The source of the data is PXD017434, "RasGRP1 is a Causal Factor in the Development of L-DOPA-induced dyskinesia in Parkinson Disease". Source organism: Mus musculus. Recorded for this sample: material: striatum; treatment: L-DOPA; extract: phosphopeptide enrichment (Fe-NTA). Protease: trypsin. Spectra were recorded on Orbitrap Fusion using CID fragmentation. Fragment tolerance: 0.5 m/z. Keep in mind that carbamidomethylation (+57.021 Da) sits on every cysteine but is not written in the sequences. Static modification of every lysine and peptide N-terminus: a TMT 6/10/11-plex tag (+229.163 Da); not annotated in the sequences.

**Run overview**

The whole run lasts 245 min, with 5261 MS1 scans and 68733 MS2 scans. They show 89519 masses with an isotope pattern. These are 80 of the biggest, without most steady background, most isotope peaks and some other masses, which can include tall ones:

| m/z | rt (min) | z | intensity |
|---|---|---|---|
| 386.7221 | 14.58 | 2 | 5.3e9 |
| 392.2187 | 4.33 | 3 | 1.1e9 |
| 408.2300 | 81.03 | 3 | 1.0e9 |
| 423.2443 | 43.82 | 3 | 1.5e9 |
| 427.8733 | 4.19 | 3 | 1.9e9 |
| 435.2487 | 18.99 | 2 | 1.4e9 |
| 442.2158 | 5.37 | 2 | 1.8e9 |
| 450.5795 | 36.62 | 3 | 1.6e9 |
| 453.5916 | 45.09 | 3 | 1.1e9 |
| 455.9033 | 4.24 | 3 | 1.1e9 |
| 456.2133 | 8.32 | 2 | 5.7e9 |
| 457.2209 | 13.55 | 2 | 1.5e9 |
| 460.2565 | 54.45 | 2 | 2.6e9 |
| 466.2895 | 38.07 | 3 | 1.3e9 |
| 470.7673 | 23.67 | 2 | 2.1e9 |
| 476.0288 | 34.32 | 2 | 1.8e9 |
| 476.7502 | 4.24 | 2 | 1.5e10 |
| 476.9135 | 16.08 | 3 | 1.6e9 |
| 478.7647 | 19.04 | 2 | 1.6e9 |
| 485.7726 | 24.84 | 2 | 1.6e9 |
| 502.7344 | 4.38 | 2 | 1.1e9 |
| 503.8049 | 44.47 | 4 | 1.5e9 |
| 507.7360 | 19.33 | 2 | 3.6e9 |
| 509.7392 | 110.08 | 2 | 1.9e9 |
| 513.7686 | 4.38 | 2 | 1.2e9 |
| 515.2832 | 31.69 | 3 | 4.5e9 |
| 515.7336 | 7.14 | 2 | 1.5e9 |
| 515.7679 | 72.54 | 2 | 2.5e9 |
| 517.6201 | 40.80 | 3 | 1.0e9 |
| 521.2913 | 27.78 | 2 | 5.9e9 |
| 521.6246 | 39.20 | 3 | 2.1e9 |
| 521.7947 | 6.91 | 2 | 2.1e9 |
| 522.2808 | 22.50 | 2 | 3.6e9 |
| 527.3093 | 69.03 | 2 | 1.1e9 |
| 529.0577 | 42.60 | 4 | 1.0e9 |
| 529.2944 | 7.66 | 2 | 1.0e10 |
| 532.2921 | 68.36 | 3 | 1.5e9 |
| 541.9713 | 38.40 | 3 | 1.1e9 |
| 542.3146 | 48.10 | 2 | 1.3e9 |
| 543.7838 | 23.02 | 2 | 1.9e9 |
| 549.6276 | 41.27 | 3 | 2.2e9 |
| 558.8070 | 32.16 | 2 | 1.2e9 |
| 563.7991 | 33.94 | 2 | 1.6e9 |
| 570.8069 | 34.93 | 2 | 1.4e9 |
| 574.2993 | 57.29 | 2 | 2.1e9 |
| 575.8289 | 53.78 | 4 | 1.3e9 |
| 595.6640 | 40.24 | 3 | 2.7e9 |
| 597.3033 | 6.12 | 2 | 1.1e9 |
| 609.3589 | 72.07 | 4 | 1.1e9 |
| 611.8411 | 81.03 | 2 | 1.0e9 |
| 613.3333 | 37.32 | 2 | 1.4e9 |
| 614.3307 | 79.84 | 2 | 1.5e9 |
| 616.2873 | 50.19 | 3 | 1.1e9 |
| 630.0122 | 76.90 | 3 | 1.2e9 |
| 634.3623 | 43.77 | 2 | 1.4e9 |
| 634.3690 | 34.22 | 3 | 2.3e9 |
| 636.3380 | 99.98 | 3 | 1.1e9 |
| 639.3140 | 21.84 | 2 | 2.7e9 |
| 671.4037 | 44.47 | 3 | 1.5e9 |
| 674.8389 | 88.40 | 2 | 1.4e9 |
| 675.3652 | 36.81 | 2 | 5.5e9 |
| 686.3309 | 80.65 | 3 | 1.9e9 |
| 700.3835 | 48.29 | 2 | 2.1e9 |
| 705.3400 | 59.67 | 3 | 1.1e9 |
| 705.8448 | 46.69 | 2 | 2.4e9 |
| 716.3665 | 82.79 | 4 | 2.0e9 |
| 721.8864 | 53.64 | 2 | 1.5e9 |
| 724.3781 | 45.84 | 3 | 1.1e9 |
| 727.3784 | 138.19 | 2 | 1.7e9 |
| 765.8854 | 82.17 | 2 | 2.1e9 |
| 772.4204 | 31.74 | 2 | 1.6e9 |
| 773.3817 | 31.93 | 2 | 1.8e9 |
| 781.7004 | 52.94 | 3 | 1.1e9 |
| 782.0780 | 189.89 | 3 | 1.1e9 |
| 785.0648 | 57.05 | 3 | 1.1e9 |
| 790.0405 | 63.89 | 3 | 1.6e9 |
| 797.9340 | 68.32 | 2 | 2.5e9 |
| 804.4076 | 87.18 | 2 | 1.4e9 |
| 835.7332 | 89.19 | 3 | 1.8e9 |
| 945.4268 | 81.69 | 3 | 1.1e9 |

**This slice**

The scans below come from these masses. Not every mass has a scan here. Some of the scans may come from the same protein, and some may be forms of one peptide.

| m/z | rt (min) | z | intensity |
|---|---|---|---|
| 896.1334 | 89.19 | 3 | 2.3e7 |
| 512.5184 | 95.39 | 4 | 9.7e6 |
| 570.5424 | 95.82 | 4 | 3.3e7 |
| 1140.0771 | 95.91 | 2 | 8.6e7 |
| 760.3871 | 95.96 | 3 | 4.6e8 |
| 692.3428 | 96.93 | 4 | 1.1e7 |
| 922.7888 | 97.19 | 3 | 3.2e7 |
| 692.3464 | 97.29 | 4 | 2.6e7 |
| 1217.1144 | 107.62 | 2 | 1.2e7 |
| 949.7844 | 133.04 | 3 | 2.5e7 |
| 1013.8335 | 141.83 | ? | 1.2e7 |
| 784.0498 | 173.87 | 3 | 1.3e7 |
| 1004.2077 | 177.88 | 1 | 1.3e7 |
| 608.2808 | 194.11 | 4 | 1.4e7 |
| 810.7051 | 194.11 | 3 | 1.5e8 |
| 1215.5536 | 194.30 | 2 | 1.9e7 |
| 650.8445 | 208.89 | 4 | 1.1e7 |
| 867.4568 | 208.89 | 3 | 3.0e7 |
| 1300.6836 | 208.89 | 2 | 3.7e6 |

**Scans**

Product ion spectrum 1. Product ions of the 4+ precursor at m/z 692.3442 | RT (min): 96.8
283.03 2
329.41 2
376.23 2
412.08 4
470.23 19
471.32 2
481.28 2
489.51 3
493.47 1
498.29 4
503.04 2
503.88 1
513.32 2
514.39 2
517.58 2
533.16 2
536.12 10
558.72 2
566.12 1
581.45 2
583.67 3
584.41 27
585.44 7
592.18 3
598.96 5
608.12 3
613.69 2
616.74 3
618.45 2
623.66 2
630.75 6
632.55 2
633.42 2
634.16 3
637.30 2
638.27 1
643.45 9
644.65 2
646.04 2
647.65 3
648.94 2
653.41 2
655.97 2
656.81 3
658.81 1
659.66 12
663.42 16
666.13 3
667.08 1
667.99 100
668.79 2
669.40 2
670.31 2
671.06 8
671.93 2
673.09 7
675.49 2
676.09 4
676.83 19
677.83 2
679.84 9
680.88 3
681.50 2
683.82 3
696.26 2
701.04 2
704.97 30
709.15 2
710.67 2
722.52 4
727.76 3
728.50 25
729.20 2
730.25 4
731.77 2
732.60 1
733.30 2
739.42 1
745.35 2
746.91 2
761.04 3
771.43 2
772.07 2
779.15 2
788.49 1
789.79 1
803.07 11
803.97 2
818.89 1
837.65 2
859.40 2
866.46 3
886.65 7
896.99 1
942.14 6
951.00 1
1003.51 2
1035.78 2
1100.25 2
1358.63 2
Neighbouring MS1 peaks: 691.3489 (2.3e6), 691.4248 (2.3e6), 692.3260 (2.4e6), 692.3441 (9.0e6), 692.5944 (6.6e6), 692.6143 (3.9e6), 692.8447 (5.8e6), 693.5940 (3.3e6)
Fragment annotation:
ion	m/z
b1	329.41
y4	470.23
y4 isotope	471.32
b10-H3PO4 2+	581.45
b4	584.41
b4 isotope	585.44
y8 2+	598.96
y10-H3PO4 2+	655.97
b5-H2O	663.42
precursor-H3PO4 4+	667.99
b11-H2O 2+ or y15-H2O 3+	671.06
b11 2+ or b12-H3PO4 2+	679.84
b5	681.50
y10 2+	704.97
b12 2+ or y17 3+	728.50
y12 2+	803.07
b7	866.46
y13 2+	886.65
b11	1358.63
Ranking:
* VPSAPGQES(ph)PVPDTKST(ph)PPTR 75%
* VPSAPGQES(ph)PVPDTKS(ph)TPPTR 15%
* VPSAPGQES(ph)PVPDT(ph)KSTPPTR 5%
The peaks do not settle the modification site.
Protein: Microtubule-associated protein 1A (Map1a, Q9QYR6)

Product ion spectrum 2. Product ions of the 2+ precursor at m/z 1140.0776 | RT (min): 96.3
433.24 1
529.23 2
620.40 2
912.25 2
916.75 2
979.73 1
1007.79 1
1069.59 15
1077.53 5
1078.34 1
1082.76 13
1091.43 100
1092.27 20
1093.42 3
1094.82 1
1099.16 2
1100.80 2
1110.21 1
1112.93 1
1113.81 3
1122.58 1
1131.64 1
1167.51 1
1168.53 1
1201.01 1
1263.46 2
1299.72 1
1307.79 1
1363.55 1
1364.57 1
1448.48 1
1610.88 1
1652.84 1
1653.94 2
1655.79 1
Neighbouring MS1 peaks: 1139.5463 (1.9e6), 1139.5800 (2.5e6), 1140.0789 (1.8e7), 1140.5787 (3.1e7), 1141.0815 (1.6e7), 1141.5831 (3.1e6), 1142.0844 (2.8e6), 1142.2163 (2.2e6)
Fragment annotation:
ion	m/z
y2	433.24
b3-H3PO4	529.23
b8-H3PO4	1069.59
precursor-H3PO4 2+	1091.43
b8	1167.51
b10	1363.55
b10 isotope	1364.57
Ranking:
* ETS(ph)PTRGEPVPAWEGK 75%
* ET(ph)SPTRGEPVPAWEGK 10%
The peaks do not settle the modification site.
Protein: Microtubule-associated protein 1A (Map1a, Q9QYR6)

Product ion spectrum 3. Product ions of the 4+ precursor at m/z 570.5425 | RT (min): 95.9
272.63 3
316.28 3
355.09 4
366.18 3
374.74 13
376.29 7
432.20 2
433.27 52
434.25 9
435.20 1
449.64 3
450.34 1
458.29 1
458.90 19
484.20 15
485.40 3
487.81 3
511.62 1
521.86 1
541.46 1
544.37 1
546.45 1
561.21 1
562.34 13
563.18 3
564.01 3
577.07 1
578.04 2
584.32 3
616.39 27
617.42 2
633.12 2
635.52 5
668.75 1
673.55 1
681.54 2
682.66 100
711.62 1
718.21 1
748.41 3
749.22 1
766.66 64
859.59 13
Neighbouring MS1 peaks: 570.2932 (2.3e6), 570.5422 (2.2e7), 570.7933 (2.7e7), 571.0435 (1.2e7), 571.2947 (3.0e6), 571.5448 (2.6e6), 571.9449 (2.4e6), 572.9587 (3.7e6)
Fragment annotation:
ion	m/z
y4 2+	374.74
y1	376.29
a2	432.20
y2	433.27
y2 isotope	434.25
y6 2+	458.90
y3	562.34
y3 isotope	563.18
b10 2+	682.66
y4	748.41
y4 isotope	749.22
b12 2+	766.66
b13 2+	859.59
Ranking:
* ETS(ph)PTRGEPVPAWEGK 80%
* ET(ph)SPTRGEPVPAWEGK 10%
* ETSPT(ph)RGEPVPAWEGK 10%
The peaks do not settle the modification site.
Protein: Microtubule-associated protein 1A (Map1a, Q9QYR6)

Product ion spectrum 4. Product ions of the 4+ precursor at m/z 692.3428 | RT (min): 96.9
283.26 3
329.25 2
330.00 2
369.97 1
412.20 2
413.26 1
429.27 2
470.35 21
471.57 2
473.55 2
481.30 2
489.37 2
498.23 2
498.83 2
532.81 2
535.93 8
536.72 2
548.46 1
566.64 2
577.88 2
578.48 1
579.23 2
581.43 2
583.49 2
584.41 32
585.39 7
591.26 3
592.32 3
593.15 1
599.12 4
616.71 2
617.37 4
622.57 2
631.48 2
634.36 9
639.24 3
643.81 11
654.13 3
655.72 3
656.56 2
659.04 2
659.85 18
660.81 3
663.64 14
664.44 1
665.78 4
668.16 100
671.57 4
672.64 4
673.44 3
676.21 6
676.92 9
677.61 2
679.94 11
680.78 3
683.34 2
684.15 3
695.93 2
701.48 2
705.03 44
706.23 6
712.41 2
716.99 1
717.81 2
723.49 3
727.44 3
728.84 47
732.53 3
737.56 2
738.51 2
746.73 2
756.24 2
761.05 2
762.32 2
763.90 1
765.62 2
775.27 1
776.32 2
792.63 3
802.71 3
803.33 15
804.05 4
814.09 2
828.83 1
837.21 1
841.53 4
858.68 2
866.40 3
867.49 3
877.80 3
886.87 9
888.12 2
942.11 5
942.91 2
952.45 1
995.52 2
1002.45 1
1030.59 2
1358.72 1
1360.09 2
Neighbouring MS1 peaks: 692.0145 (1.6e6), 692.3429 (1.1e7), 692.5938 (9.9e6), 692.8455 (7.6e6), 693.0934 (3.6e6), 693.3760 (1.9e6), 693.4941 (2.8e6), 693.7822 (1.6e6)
Fragment annotation:
ion	m/z
y4	470.35
b4	584.41
b4 isotope	585.39
y14 3+ or y5-NH3	634.36
y16-H3PO4 3+ or b5-H2O	663.64
precursor-H3PO4 4+	668.16
y15 3+	676.92
b11 2+	679.94
y10 2+	705.03
b12 2+ or y17 3+	728.84
y12 2+	803.33
b7	866.40
y13 2+	886.87
Ranking:
* VPSAPGQES(ph)PVPDTKST(ph)PPTR 80%
* VPSAPGQES(ph)PVPDTKS(ph)TPPTR 10%
* VPSAPGQES(ph)PVPDT(ph)KSTPPTR 5%
The peaks do not settle the modification site.
Protein: Microtubule-associated protein 1A (Map1a, Q9QYR6)

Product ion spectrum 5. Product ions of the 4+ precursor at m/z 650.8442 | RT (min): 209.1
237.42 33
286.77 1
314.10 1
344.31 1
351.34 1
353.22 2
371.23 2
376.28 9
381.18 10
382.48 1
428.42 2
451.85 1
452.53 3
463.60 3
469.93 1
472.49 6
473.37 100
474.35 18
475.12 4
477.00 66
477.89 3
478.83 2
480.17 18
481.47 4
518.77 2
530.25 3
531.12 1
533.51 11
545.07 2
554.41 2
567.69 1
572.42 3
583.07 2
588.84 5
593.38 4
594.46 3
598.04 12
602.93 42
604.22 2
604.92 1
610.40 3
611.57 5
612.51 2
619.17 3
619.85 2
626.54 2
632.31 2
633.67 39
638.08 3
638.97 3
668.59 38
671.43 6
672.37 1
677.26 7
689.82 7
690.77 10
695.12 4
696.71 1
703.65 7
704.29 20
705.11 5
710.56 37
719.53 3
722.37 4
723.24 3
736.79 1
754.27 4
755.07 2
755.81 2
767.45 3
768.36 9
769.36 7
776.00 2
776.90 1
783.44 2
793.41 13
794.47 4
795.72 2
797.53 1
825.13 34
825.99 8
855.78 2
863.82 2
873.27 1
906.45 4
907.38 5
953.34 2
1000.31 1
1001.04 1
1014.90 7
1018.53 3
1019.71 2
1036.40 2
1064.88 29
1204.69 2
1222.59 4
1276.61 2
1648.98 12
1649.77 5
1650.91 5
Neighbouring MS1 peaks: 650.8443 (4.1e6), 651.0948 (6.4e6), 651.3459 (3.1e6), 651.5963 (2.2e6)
Fragment annotation:
ion	m/z
y2 2+ or b2 2+	237.42
y1	376.28
y2 or b2	473.37
y6 2+	477.00
y7 2+	533.51
y3	572.42
y8 2+	598.04
y9 2+	633.67
b9 2+	668.59
b4	671.43
b4 isotope	672.37
b10 2+	704.29
b11-H3PO4 2+	719.53
b11 2+	768.36
b12-H3PO4 2+	776.00
b12 2+	825.13
y5	855.78
b7-H2O	1018.53
b7-H2O isotope	1019.71
y16 2+ or b16 2+	1064.88
b8	1222.59
b12	1648.98
Ranking:
* NEPTT(ph)PSWLAEIPPWVPK 95%
Protein: Microtubule-associated protein 1A (Map1a, Q9QYR6)

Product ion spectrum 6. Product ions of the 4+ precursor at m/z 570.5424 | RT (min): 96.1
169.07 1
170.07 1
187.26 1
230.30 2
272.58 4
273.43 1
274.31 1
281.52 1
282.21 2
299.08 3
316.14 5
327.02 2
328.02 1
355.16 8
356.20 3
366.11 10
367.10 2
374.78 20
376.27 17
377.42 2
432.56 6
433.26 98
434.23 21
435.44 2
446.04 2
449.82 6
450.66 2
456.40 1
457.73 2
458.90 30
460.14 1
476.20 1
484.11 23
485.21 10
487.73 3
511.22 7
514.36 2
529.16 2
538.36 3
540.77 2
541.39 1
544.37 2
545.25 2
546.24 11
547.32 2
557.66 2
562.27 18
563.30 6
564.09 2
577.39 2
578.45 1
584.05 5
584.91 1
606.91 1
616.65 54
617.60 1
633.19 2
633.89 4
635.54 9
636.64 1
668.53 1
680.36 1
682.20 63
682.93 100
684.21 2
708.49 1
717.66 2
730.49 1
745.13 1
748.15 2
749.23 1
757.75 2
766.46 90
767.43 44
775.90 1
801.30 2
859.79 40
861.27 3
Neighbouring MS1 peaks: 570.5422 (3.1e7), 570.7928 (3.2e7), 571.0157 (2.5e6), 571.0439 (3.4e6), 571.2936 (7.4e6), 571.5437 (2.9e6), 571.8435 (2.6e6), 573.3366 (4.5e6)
Fragment annotation:
ion	m/z
y4 2+	374.78
y1	376.27
y1 isotope	377.42
y2	433.26
y2 isotope	434.23
y6 2+	458.90
precursor-H3PO4 4+	546.24
y3	562.27
y3 isotope	563.30
b10 2+ or b11-H3PO4 2+	682.20
b12 2+	766.46
b13 2+	859.79
Ranking:
* ETS(ph)PTRGEPVPAWEGK 55%
* ETSPT(ph)RGEPVPAWEGK 40%
The peaks do not settle the modification site.
Protein: Microtubule-associated protein 1A (Map1a, Q9QYR6)

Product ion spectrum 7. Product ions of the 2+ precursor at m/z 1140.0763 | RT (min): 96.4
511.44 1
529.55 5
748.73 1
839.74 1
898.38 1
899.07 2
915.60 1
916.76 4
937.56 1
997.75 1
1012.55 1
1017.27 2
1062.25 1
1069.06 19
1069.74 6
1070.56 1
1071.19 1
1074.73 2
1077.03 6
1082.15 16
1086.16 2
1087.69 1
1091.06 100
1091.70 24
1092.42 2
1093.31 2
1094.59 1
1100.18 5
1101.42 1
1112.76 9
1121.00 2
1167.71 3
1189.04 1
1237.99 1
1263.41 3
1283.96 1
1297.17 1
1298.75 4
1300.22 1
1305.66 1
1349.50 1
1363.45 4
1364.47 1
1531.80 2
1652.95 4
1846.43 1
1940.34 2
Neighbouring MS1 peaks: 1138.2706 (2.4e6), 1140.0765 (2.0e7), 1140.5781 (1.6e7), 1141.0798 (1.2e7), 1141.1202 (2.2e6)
Fragment annotation:
ion	m/z
b3-H3PO4	529.55
y6	916.76
b8-H3PO4	1069.74
b8-H3PO4 isotope	1070.56
precursor-H3PO4 2+	1091.06
y8	1112.76
b8	1167.71
y10	1298.75
b10	1363.45
b10 isotope	1364.47
b12	1531.80
y13	1652.95
Ranking:
* ETS(ph)PTRGEPVPAWEGK 85%
* ET(ph)SPTRGEPVPAWEGK 5%
The peaks do not settle the modification site.
Protein: Microtubule-associated protein 1A (Map1a, Q9QYR6)

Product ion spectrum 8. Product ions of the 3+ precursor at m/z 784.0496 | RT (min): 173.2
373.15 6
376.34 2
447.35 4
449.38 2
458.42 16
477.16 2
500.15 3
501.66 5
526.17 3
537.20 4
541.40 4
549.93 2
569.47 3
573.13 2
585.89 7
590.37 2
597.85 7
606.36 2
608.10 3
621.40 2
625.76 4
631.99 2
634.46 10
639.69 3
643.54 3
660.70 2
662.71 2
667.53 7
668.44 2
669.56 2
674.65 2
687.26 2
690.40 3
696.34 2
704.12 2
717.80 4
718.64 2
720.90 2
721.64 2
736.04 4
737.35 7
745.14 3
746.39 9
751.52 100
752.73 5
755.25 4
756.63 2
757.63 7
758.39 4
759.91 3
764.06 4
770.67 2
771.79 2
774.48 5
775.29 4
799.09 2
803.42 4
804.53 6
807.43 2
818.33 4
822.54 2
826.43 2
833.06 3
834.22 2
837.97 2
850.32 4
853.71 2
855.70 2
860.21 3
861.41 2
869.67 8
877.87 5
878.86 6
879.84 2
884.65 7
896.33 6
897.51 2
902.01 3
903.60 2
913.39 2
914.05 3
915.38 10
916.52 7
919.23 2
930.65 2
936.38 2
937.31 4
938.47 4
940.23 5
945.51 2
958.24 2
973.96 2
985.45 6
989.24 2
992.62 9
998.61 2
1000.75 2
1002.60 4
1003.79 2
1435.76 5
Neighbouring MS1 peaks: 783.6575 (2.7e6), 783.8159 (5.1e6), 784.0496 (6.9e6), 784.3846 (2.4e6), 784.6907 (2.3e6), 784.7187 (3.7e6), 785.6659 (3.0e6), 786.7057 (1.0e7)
Fragment annotation:
ion	m/z
y8 2+	458.42
y10 2+	537.20
y11 2+	585.89
y12 2+	634.46
b4	690.40
precursor-H3PO4 3+	751.52
y14 2+	774.48
b5	803.42
y7	818.33
y8	915.38
y9	1002.60
y9 isotope	1003.79
b11	1435.76
Ranking:
* SPFEIIS(ph)PPASPPEMTGQR 98%
Protein: Microtubule-associated protein 1A (Map1a, Q9QYR6)

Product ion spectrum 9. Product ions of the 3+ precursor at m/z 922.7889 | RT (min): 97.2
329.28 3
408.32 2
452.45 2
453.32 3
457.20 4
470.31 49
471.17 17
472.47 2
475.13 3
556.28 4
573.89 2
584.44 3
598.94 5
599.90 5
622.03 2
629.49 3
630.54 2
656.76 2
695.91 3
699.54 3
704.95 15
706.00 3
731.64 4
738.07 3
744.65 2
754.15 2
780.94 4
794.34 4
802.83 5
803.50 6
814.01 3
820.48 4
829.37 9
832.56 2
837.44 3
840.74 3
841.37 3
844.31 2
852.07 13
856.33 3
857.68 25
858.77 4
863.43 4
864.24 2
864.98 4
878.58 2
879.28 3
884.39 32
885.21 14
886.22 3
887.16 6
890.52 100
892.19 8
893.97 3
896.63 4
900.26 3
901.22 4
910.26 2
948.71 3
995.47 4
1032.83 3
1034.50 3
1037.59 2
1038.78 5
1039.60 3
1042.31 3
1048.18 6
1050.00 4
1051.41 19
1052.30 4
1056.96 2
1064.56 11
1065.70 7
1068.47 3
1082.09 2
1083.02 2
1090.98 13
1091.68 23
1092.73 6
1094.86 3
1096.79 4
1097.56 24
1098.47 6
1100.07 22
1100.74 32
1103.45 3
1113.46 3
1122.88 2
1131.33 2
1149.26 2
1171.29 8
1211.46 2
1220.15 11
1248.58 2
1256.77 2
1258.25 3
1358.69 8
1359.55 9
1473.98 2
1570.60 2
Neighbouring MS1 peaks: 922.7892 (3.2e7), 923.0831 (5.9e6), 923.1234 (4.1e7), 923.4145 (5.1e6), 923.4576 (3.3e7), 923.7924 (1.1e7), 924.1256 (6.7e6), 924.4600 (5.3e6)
Fragment annotation:
ion	m/z
b1	329.28
y4	470.31
y4 isotope	471.17
b4	584.44
y10 2+	704.95
y13-H3PO4 2+	837.44
precursor-H3PO4 3+	890.52
b8	995.47
b9-H3PO4	1064.56
b9-H3PO4 isotope	1065.70
b17-H3PO4 2+	1100.07
b11	1358.69
b13	1570.60
Ranking:
* VPSAPGQES(ph)PVPDTKST(ph)PPTR 50%
* VPSAPGQES(ph)PVPDT(ph)KSTPPTR 25%
* VPSAPGQES(ph)PVPDTKS(ph)TPPTR 20%
The peaks do not settle the modification site.
Protein: Microtubule-associated protein 1A (Map1a, Q9QYR6)

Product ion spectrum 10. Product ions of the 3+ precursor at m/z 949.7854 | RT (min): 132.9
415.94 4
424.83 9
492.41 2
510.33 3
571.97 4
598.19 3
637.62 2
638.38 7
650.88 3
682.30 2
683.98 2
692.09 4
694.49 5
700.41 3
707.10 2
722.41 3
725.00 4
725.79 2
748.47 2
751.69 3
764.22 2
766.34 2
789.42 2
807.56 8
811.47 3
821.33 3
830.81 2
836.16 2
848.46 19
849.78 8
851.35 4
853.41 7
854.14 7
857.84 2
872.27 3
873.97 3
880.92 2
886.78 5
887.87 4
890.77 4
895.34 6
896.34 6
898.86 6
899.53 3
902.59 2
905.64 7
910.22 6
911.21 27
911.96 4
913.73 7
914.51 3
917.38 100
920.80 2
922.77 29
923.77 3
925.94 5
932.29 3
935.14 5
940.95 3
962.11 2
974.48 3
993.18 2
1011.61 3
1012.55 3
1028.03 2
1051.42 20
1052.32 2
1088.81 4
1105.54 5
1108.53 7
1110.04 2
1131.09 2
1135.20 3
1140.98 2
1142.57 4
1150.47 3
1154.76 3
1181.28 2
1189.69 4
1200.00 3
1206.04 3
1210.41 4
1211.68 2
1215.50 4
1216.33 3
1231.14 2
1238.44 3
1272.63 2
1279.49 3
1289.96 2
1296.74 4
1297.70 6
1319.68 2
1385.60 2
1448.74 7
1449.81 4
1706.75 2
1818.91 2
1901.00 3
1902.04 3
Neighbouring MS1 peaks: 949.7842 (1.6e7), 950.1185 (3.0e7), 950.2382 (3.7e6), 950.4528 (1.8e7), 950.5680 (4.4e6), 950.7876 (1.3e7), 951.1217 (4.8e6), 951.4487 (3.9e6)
Fragment annotation:
ion	m/z
y7 2+	424.83
y4	510.33
y5	638.38
b4	694.49
y11 2+	700.41
b5	807.56
y7	848.46
y15-H3PO4 2+	849.78
precursor-H3PO4 3+	917.38
b6	922.77
b6 isotope	923.77
b7	1051.42
b7 isotope	1052.32
b8	1108.53
y9	1142.57
b10	1319.68
b11	1448.74
b11 isotope	1449.81
b14	1818.91
Ranking:
* ESTFLDEGPNEQEIT(ph)PLQHTPR 99%
Protein: Microtubule-associated protein 1A (Map1a, Q9QYR6)

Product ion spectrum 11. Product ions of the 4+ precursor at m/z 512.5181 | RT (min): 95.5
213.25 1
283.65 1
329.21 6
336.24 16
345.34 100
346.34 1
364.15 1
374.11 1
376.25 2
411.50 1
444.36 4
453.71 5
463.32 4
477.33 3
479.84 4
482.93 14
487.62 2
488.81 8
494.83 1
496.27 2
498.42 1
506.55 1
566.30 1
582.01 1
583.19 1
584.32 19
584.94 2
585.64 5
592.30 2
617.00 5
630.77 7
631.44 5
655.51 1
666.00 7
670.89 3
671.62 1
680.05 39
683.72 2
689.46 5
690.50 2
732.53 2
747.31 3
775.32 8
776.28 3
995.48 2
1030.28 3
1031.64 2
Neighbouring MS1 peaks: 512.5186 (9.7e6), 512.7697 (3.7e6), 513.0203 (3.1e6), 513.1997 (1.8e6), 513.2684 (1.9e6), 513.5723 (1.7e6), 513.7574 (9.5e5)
Fragment annotation:
ion	m/z
b1	329.21
y4-H2O 2+	336.24
y4 2+	345.34
y2	477.33
b4	584.32
y3	592.30
b11-H2O 2+	670.89
b11 2+	680.05
y4	689.46
y4 isotope	690.50
b8	995.48
Ranking:
* VPSAPGQES(ph)PVPDTK 99%
Protein: Microtubule-associated protein 1A (Map1a, Q9QYR6)

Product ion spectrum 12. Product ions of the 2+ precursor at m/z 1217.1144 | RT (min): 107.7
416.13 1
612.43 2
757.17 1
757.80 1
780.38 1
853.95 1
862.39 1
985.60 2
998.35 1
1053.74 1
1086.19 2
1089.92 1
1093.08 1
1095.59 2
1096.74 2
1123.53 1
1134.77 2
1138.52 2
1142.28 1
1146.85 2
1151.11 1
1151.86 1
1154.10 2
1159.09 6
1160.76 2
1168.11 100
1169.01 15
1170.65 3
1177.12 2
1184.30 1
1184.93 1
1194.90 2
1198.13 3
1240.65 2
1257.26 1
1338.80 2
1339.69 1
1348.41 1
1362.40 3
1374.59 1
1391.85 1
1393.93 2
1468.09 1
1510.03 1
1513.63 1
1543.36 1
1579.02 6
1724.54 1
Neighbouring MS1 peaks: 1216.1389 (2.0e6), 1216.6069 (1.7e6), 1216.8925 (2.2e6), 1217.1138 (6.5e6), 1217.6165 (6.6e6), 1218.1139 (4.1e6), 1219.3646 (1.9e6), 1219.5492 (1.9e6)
Fragment annotation:
ion	m/z
b4	612.43
b8	1095.59
b8 isotope	1096.74
b9-H2O	1134.77
precursor-H3PO4 2+	1168.11
y9-H3PO4	1240.65
b11-H3PO4	1579.02
Ranking:
* GEPVPAWEGKS(ph)PEQEVR 99%
Protein: Microtubule-associated protein 1A (Map1a, Q9QYR6)

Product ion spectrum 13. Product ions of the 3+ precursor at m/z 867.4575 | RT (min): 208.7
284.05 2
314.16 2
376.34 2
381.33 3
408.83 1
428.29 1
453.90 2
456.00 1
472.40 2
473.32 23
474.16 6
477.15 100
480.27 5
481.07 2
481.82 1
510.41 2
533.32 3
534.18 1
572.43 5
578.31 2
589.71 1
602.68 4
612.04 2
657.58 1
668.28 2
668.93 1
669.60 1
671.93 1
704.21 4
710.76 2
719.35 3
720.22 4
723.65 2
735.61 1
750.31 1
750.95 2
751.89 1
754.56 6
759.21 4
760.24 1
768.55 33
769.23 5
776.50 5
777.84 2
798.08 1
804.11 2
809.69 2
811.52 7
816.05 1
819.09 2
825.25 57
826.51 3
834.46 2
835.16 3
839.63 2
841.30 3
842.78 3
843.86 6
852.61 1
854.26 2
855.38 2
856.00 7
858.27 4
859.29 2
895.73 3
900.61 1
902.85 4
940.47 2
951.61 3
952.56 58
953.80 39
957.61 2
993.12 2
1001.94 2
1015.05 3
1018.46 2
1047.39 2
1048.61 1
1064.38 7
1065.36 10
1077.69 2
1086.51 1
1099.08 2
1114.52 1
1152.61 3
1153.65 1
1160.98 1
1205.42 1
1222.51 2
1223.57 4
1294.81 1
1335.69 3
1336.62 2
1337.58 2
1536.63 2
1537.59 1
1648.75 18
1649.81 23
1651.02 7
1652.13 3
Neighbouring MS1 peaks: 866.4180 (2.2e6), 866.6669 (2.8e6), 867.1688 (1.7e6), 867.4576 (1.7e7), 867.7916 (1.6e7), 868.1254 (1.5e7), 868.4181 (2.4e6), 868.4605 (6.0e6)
Same neutral mass as scan 5, in a different charge state and at about the same time. Shared peaks include scan 5's b9 2+, b11 2+, b12, b12 2+, y3, y6 2+ and y7 2+.
Fragment annotation:
ion	m/z
y2	473.32
y2 isotope	474.16
y6 2+	477.15
y7 2+	533.32
y3	572.43
b9 2+	668.28
b11-H3PO4 2+	719.35
b11 2+	768.55
b12 2+	825.25
y12 2+	826.51
y6	952.56
b9	1335.69
b9 isotope	1336.62
b12	1648.75
Ranking:
* NEPTT(ph)PSWLAEIPPWVPK 60%
* NEPT(ph)TPSWLAEIPPWVPK 35%
The peaks do not settle the modification site.
Protein: Microtubule-associated protein 1A (Map1a, Q9QYR6)

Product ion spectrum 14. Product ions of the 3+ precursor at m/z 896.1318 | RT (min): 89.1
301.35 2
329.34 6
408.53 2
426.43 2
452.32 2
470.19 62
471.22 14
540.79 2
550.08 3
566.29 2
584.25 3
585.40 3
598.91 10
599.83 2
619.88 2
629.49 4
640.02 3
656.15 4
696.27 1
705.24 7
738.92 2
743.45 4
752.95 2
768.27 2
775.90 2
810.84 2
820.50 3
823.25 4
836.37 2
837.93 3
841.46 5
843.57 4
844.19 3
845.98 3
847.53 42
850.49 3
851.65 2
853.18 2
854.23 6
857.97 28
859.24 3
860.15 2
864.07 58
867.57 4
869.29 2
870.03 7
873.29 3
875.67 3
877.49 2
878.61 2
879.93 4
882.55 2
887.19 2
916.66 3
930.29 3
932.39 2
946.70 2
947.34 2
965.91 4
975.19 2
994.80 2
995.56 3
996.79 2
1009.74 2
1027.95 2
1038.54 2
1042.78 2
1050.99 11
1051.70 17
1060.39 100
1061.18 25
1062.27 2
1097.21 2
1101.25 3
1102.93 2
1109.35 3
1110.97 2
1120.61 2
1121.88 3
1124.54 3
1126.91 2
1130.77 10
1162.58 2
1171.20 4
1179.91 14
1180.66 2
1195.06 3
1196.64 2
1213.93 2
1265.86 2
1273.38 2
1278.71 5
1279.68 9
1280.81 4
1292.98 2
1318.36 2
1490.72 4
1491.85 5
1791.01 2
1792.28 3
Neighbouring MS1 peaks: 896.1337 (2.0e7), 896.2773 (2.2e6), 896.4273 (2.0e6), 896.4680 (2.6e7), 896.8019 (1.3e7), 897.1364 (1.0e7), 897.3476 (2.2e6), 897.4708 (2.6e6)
Fragment annotation:
ion	m/z
b1	329.34
b2	426.43
y4-H2O	452.32
y4	470.19
y4 isotope	471.22
y8-H3PO4 2+	550.08
b4	584.25
y8 2+	598.91
b11 2+	640.02
b14 2+	836.37
y15 2+	975.19
b8	995.56
y18-H3PO4 2+	1038.54
y17 2+	1051.70
b17-H3PO4 2+	1060.39
y20-H3PO4 2+	1130.77
y20 2+	1179.91
b11	1278.71
Ranking:
* VPSAPGQESPVPDT(ph)KSTPPTR 40%
* VPSAPGQESPVPDTKST(ph)PPTR 35%
* VPSAPGQESPVPDTKS(ph)TPPTR 20%
The peaks do not settle the modification site.
Protein: Microtubule-associated protein 1A (Map1a, Q9QYR6)

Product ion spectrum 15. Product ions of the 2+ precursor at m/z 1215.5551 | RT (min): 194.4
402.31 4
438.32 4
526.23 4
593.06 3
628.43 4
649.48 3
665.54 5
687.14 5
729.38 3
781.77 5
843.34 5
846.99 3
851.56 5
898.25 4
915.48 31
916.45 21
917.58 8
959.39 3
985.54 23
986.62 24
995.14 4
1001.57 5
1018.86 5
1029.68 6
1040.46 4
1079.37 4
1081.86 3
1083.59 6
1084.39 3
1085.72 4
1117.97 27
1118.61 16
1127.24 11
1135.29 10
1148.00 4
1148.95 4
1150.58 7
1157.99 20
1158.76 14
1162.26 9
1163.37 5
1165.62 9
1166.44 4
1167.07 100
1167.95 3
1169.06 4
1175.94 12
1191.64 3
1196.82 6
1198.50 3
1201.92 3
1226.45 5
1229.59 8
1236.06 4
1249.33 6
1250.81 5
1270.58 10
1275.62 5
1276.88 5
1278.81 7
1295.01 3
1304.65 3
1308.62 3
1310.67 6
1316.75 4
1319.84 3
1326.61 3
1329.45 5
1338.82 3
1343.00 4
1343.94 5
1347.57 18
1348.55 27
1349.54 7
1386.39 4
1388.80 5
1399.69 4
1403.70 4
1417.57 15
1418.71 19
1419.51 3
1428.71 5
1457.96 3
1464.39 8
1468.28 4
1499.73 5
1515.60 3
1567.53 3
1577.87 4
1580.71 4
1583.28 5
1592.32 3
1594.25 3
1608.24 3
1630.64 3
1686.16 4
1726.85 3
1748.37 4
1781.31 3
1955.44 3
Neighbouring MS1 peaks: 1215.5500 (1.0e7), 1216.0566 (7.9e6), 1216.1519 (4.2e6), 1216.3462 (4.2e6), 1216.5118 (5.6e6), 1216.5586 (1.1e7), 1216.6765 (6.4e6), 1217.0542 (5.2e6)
Fragment annotation:
ion	m/z
y8	915.48
b7-H3PO4	985.54
b7	1083.59
y10-H2O	1135.29
b10-H3PO4	1250.81
y12-H2O	1329.45
y12	1347.57
b10	1348.55
b10 isotope	1349.54
b11-H3PO4	1417.57
b11	1515.60
Ranking:
* SPFEIIS(ph)PPAS(ph)PPEMTGQR 80%
Protein: Microtubule-associated protein 1A (Map1a, Q9QYR6), if the peptide is right

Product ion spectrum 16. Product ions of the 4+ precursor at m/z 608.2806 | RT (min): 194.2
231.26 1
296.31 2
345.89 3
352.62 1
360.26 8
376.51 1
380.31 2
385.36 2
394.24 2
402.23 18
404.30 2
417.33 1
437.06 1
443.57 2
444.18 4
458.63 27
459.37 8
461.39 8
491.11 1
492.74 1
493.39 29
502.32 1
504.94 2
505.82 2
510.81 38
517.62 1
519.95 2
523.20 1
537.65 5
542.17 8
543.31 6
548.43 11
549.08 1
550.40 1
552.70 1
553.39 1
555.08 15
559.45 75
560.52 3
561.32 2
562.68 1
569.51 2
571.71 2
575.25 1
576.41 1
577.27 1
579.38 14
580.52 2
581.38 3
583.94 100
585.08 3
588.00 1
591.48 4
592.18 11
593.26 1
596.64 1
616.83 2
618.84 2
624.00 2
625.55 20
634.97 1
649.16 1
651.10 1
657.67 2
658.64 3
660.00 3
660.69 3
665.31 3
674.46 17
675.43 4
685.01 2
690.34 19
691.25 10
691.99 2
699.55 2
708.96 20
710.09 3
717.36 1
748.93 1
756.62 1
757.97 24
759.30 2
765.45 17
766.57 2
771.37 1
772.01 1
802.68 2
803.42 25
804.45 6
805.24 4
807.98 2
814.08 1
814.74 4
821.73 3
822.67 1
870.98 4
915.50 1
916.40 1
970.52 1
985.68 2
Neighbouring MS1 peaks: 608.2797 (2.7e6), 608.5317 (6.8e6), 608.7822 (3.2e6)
Compared with scan 8, the neutral mass is about 79.97 Da heavier. Shared peaks include that scan's b4 and b5. Moved by the same mass, divided by the ion's charge: that scan's y12 2+ to 674.46.
Fragment annotation:
ion	m/z
y3	360.26
b5 2+	402.23
y4-NH3	444.18
y8 2+ or b6 2+	458.63
y4	461.39
precursor-H3PO4 4+	583.94
y5	592.18
y5 isotope	593.26
y12-H3PO4 2+ or y11 2+	625.55
y12 2+	674.46
b4	690.34
b4 isotope	691.25
y13-H3PO4 2+	708.96
y13 2+ or b12-H3PO4 2+	757.97
y14-H3PO4 2+	765.45
b5	803.42
b5 isotope	804.45
Ranking:
* SPFEIIS(ph)PPAS(ph)PPEMTGQR 99%
Protein: Microtubule-associated protein 1A (Map1a, Q9QYR6)

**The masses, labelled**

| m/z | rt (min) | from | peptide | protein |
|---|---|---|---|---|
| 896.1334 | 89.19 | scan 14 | VPSAPGQESPVPDT(ph)KSTPPTR (site uncertain) | Map1a |
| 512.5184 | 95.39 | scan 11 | VPSAPGQES(ph)PVPDTK | Map1a |
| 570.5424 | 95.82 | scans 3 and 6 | ETS(ph)PTRGEPVPAWEGK (site uncertain) | Map1a |
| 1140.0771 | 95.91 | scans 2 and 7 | ETS(ph)PTRGEPVPAWEGK (site uncertain) | Map1a |
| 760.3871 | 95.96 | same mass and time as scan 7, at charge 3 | ETS(ph)PTRGEPVPAWEGK (site uncertain) | Map1a |
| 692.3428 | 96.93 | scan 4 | VPSAPGQES(ph)PVPDTKST(ph)PPTR (site uncertain) | Map1a |
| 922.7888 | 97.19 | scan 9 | VPSAPGQES(ph)PVPDTKST(ph)PPTR (site uncertain) | Map1a |
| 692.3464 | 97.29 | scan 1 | VPSAPGQES(ph)PVPDTKST(ph)PPTR (site uncertain) | Map1a |
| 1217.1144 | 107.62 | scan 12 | GEPVPAWEGKS(ph)PEQEVR | Map1a |
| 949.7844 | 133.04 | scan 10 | ESTFLDEGPNEQEIT(ph)PLQHTPR | Map1a |
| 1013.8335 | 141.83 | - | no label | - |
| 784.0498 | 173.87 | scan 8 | SPFEIIS(ph)PPASPPEMTGQR | Map1a |
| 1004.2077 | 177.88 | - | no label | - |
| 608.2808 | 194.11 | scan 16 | SPFEIIS(ph)PPAS(ph)PPEMTGQR | Map1a |
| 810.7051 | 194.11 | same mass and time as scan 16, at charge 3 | SPFEIIS(ph)PPAS(ph)PPEMTGQR | Map1a |
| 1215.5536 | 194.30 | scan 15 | SPFEIIS(ph)PPAS(ph)PPEMTGQR (uncertain) | Map1a, if the peptide is right |
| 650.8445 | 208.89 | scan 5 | NEPTT(ph)PSWLAEIPPWVPK | Map1a |
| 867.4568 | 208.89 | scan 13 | NEPTT(ph)PSWLAEIPPWVPK (site uncertain) | Map1a |
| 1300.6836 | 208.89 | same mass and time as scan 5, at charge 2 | NEPTT(ph)PSWLAEIPPWVPK | Map1a |

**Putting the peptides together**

- Scans 1, 2, 3, 4, 5, 6, 7, 8, 9, 10, 11, 12, 13, 14 and 16: 7 peptides of Microtubule-associated protein 1A (Map1a, Q9QYR6). These scans cover residues 1632-1654, 1698-1719 and 1762-1819 of its 2776 residues. Scan 15 may belong here too.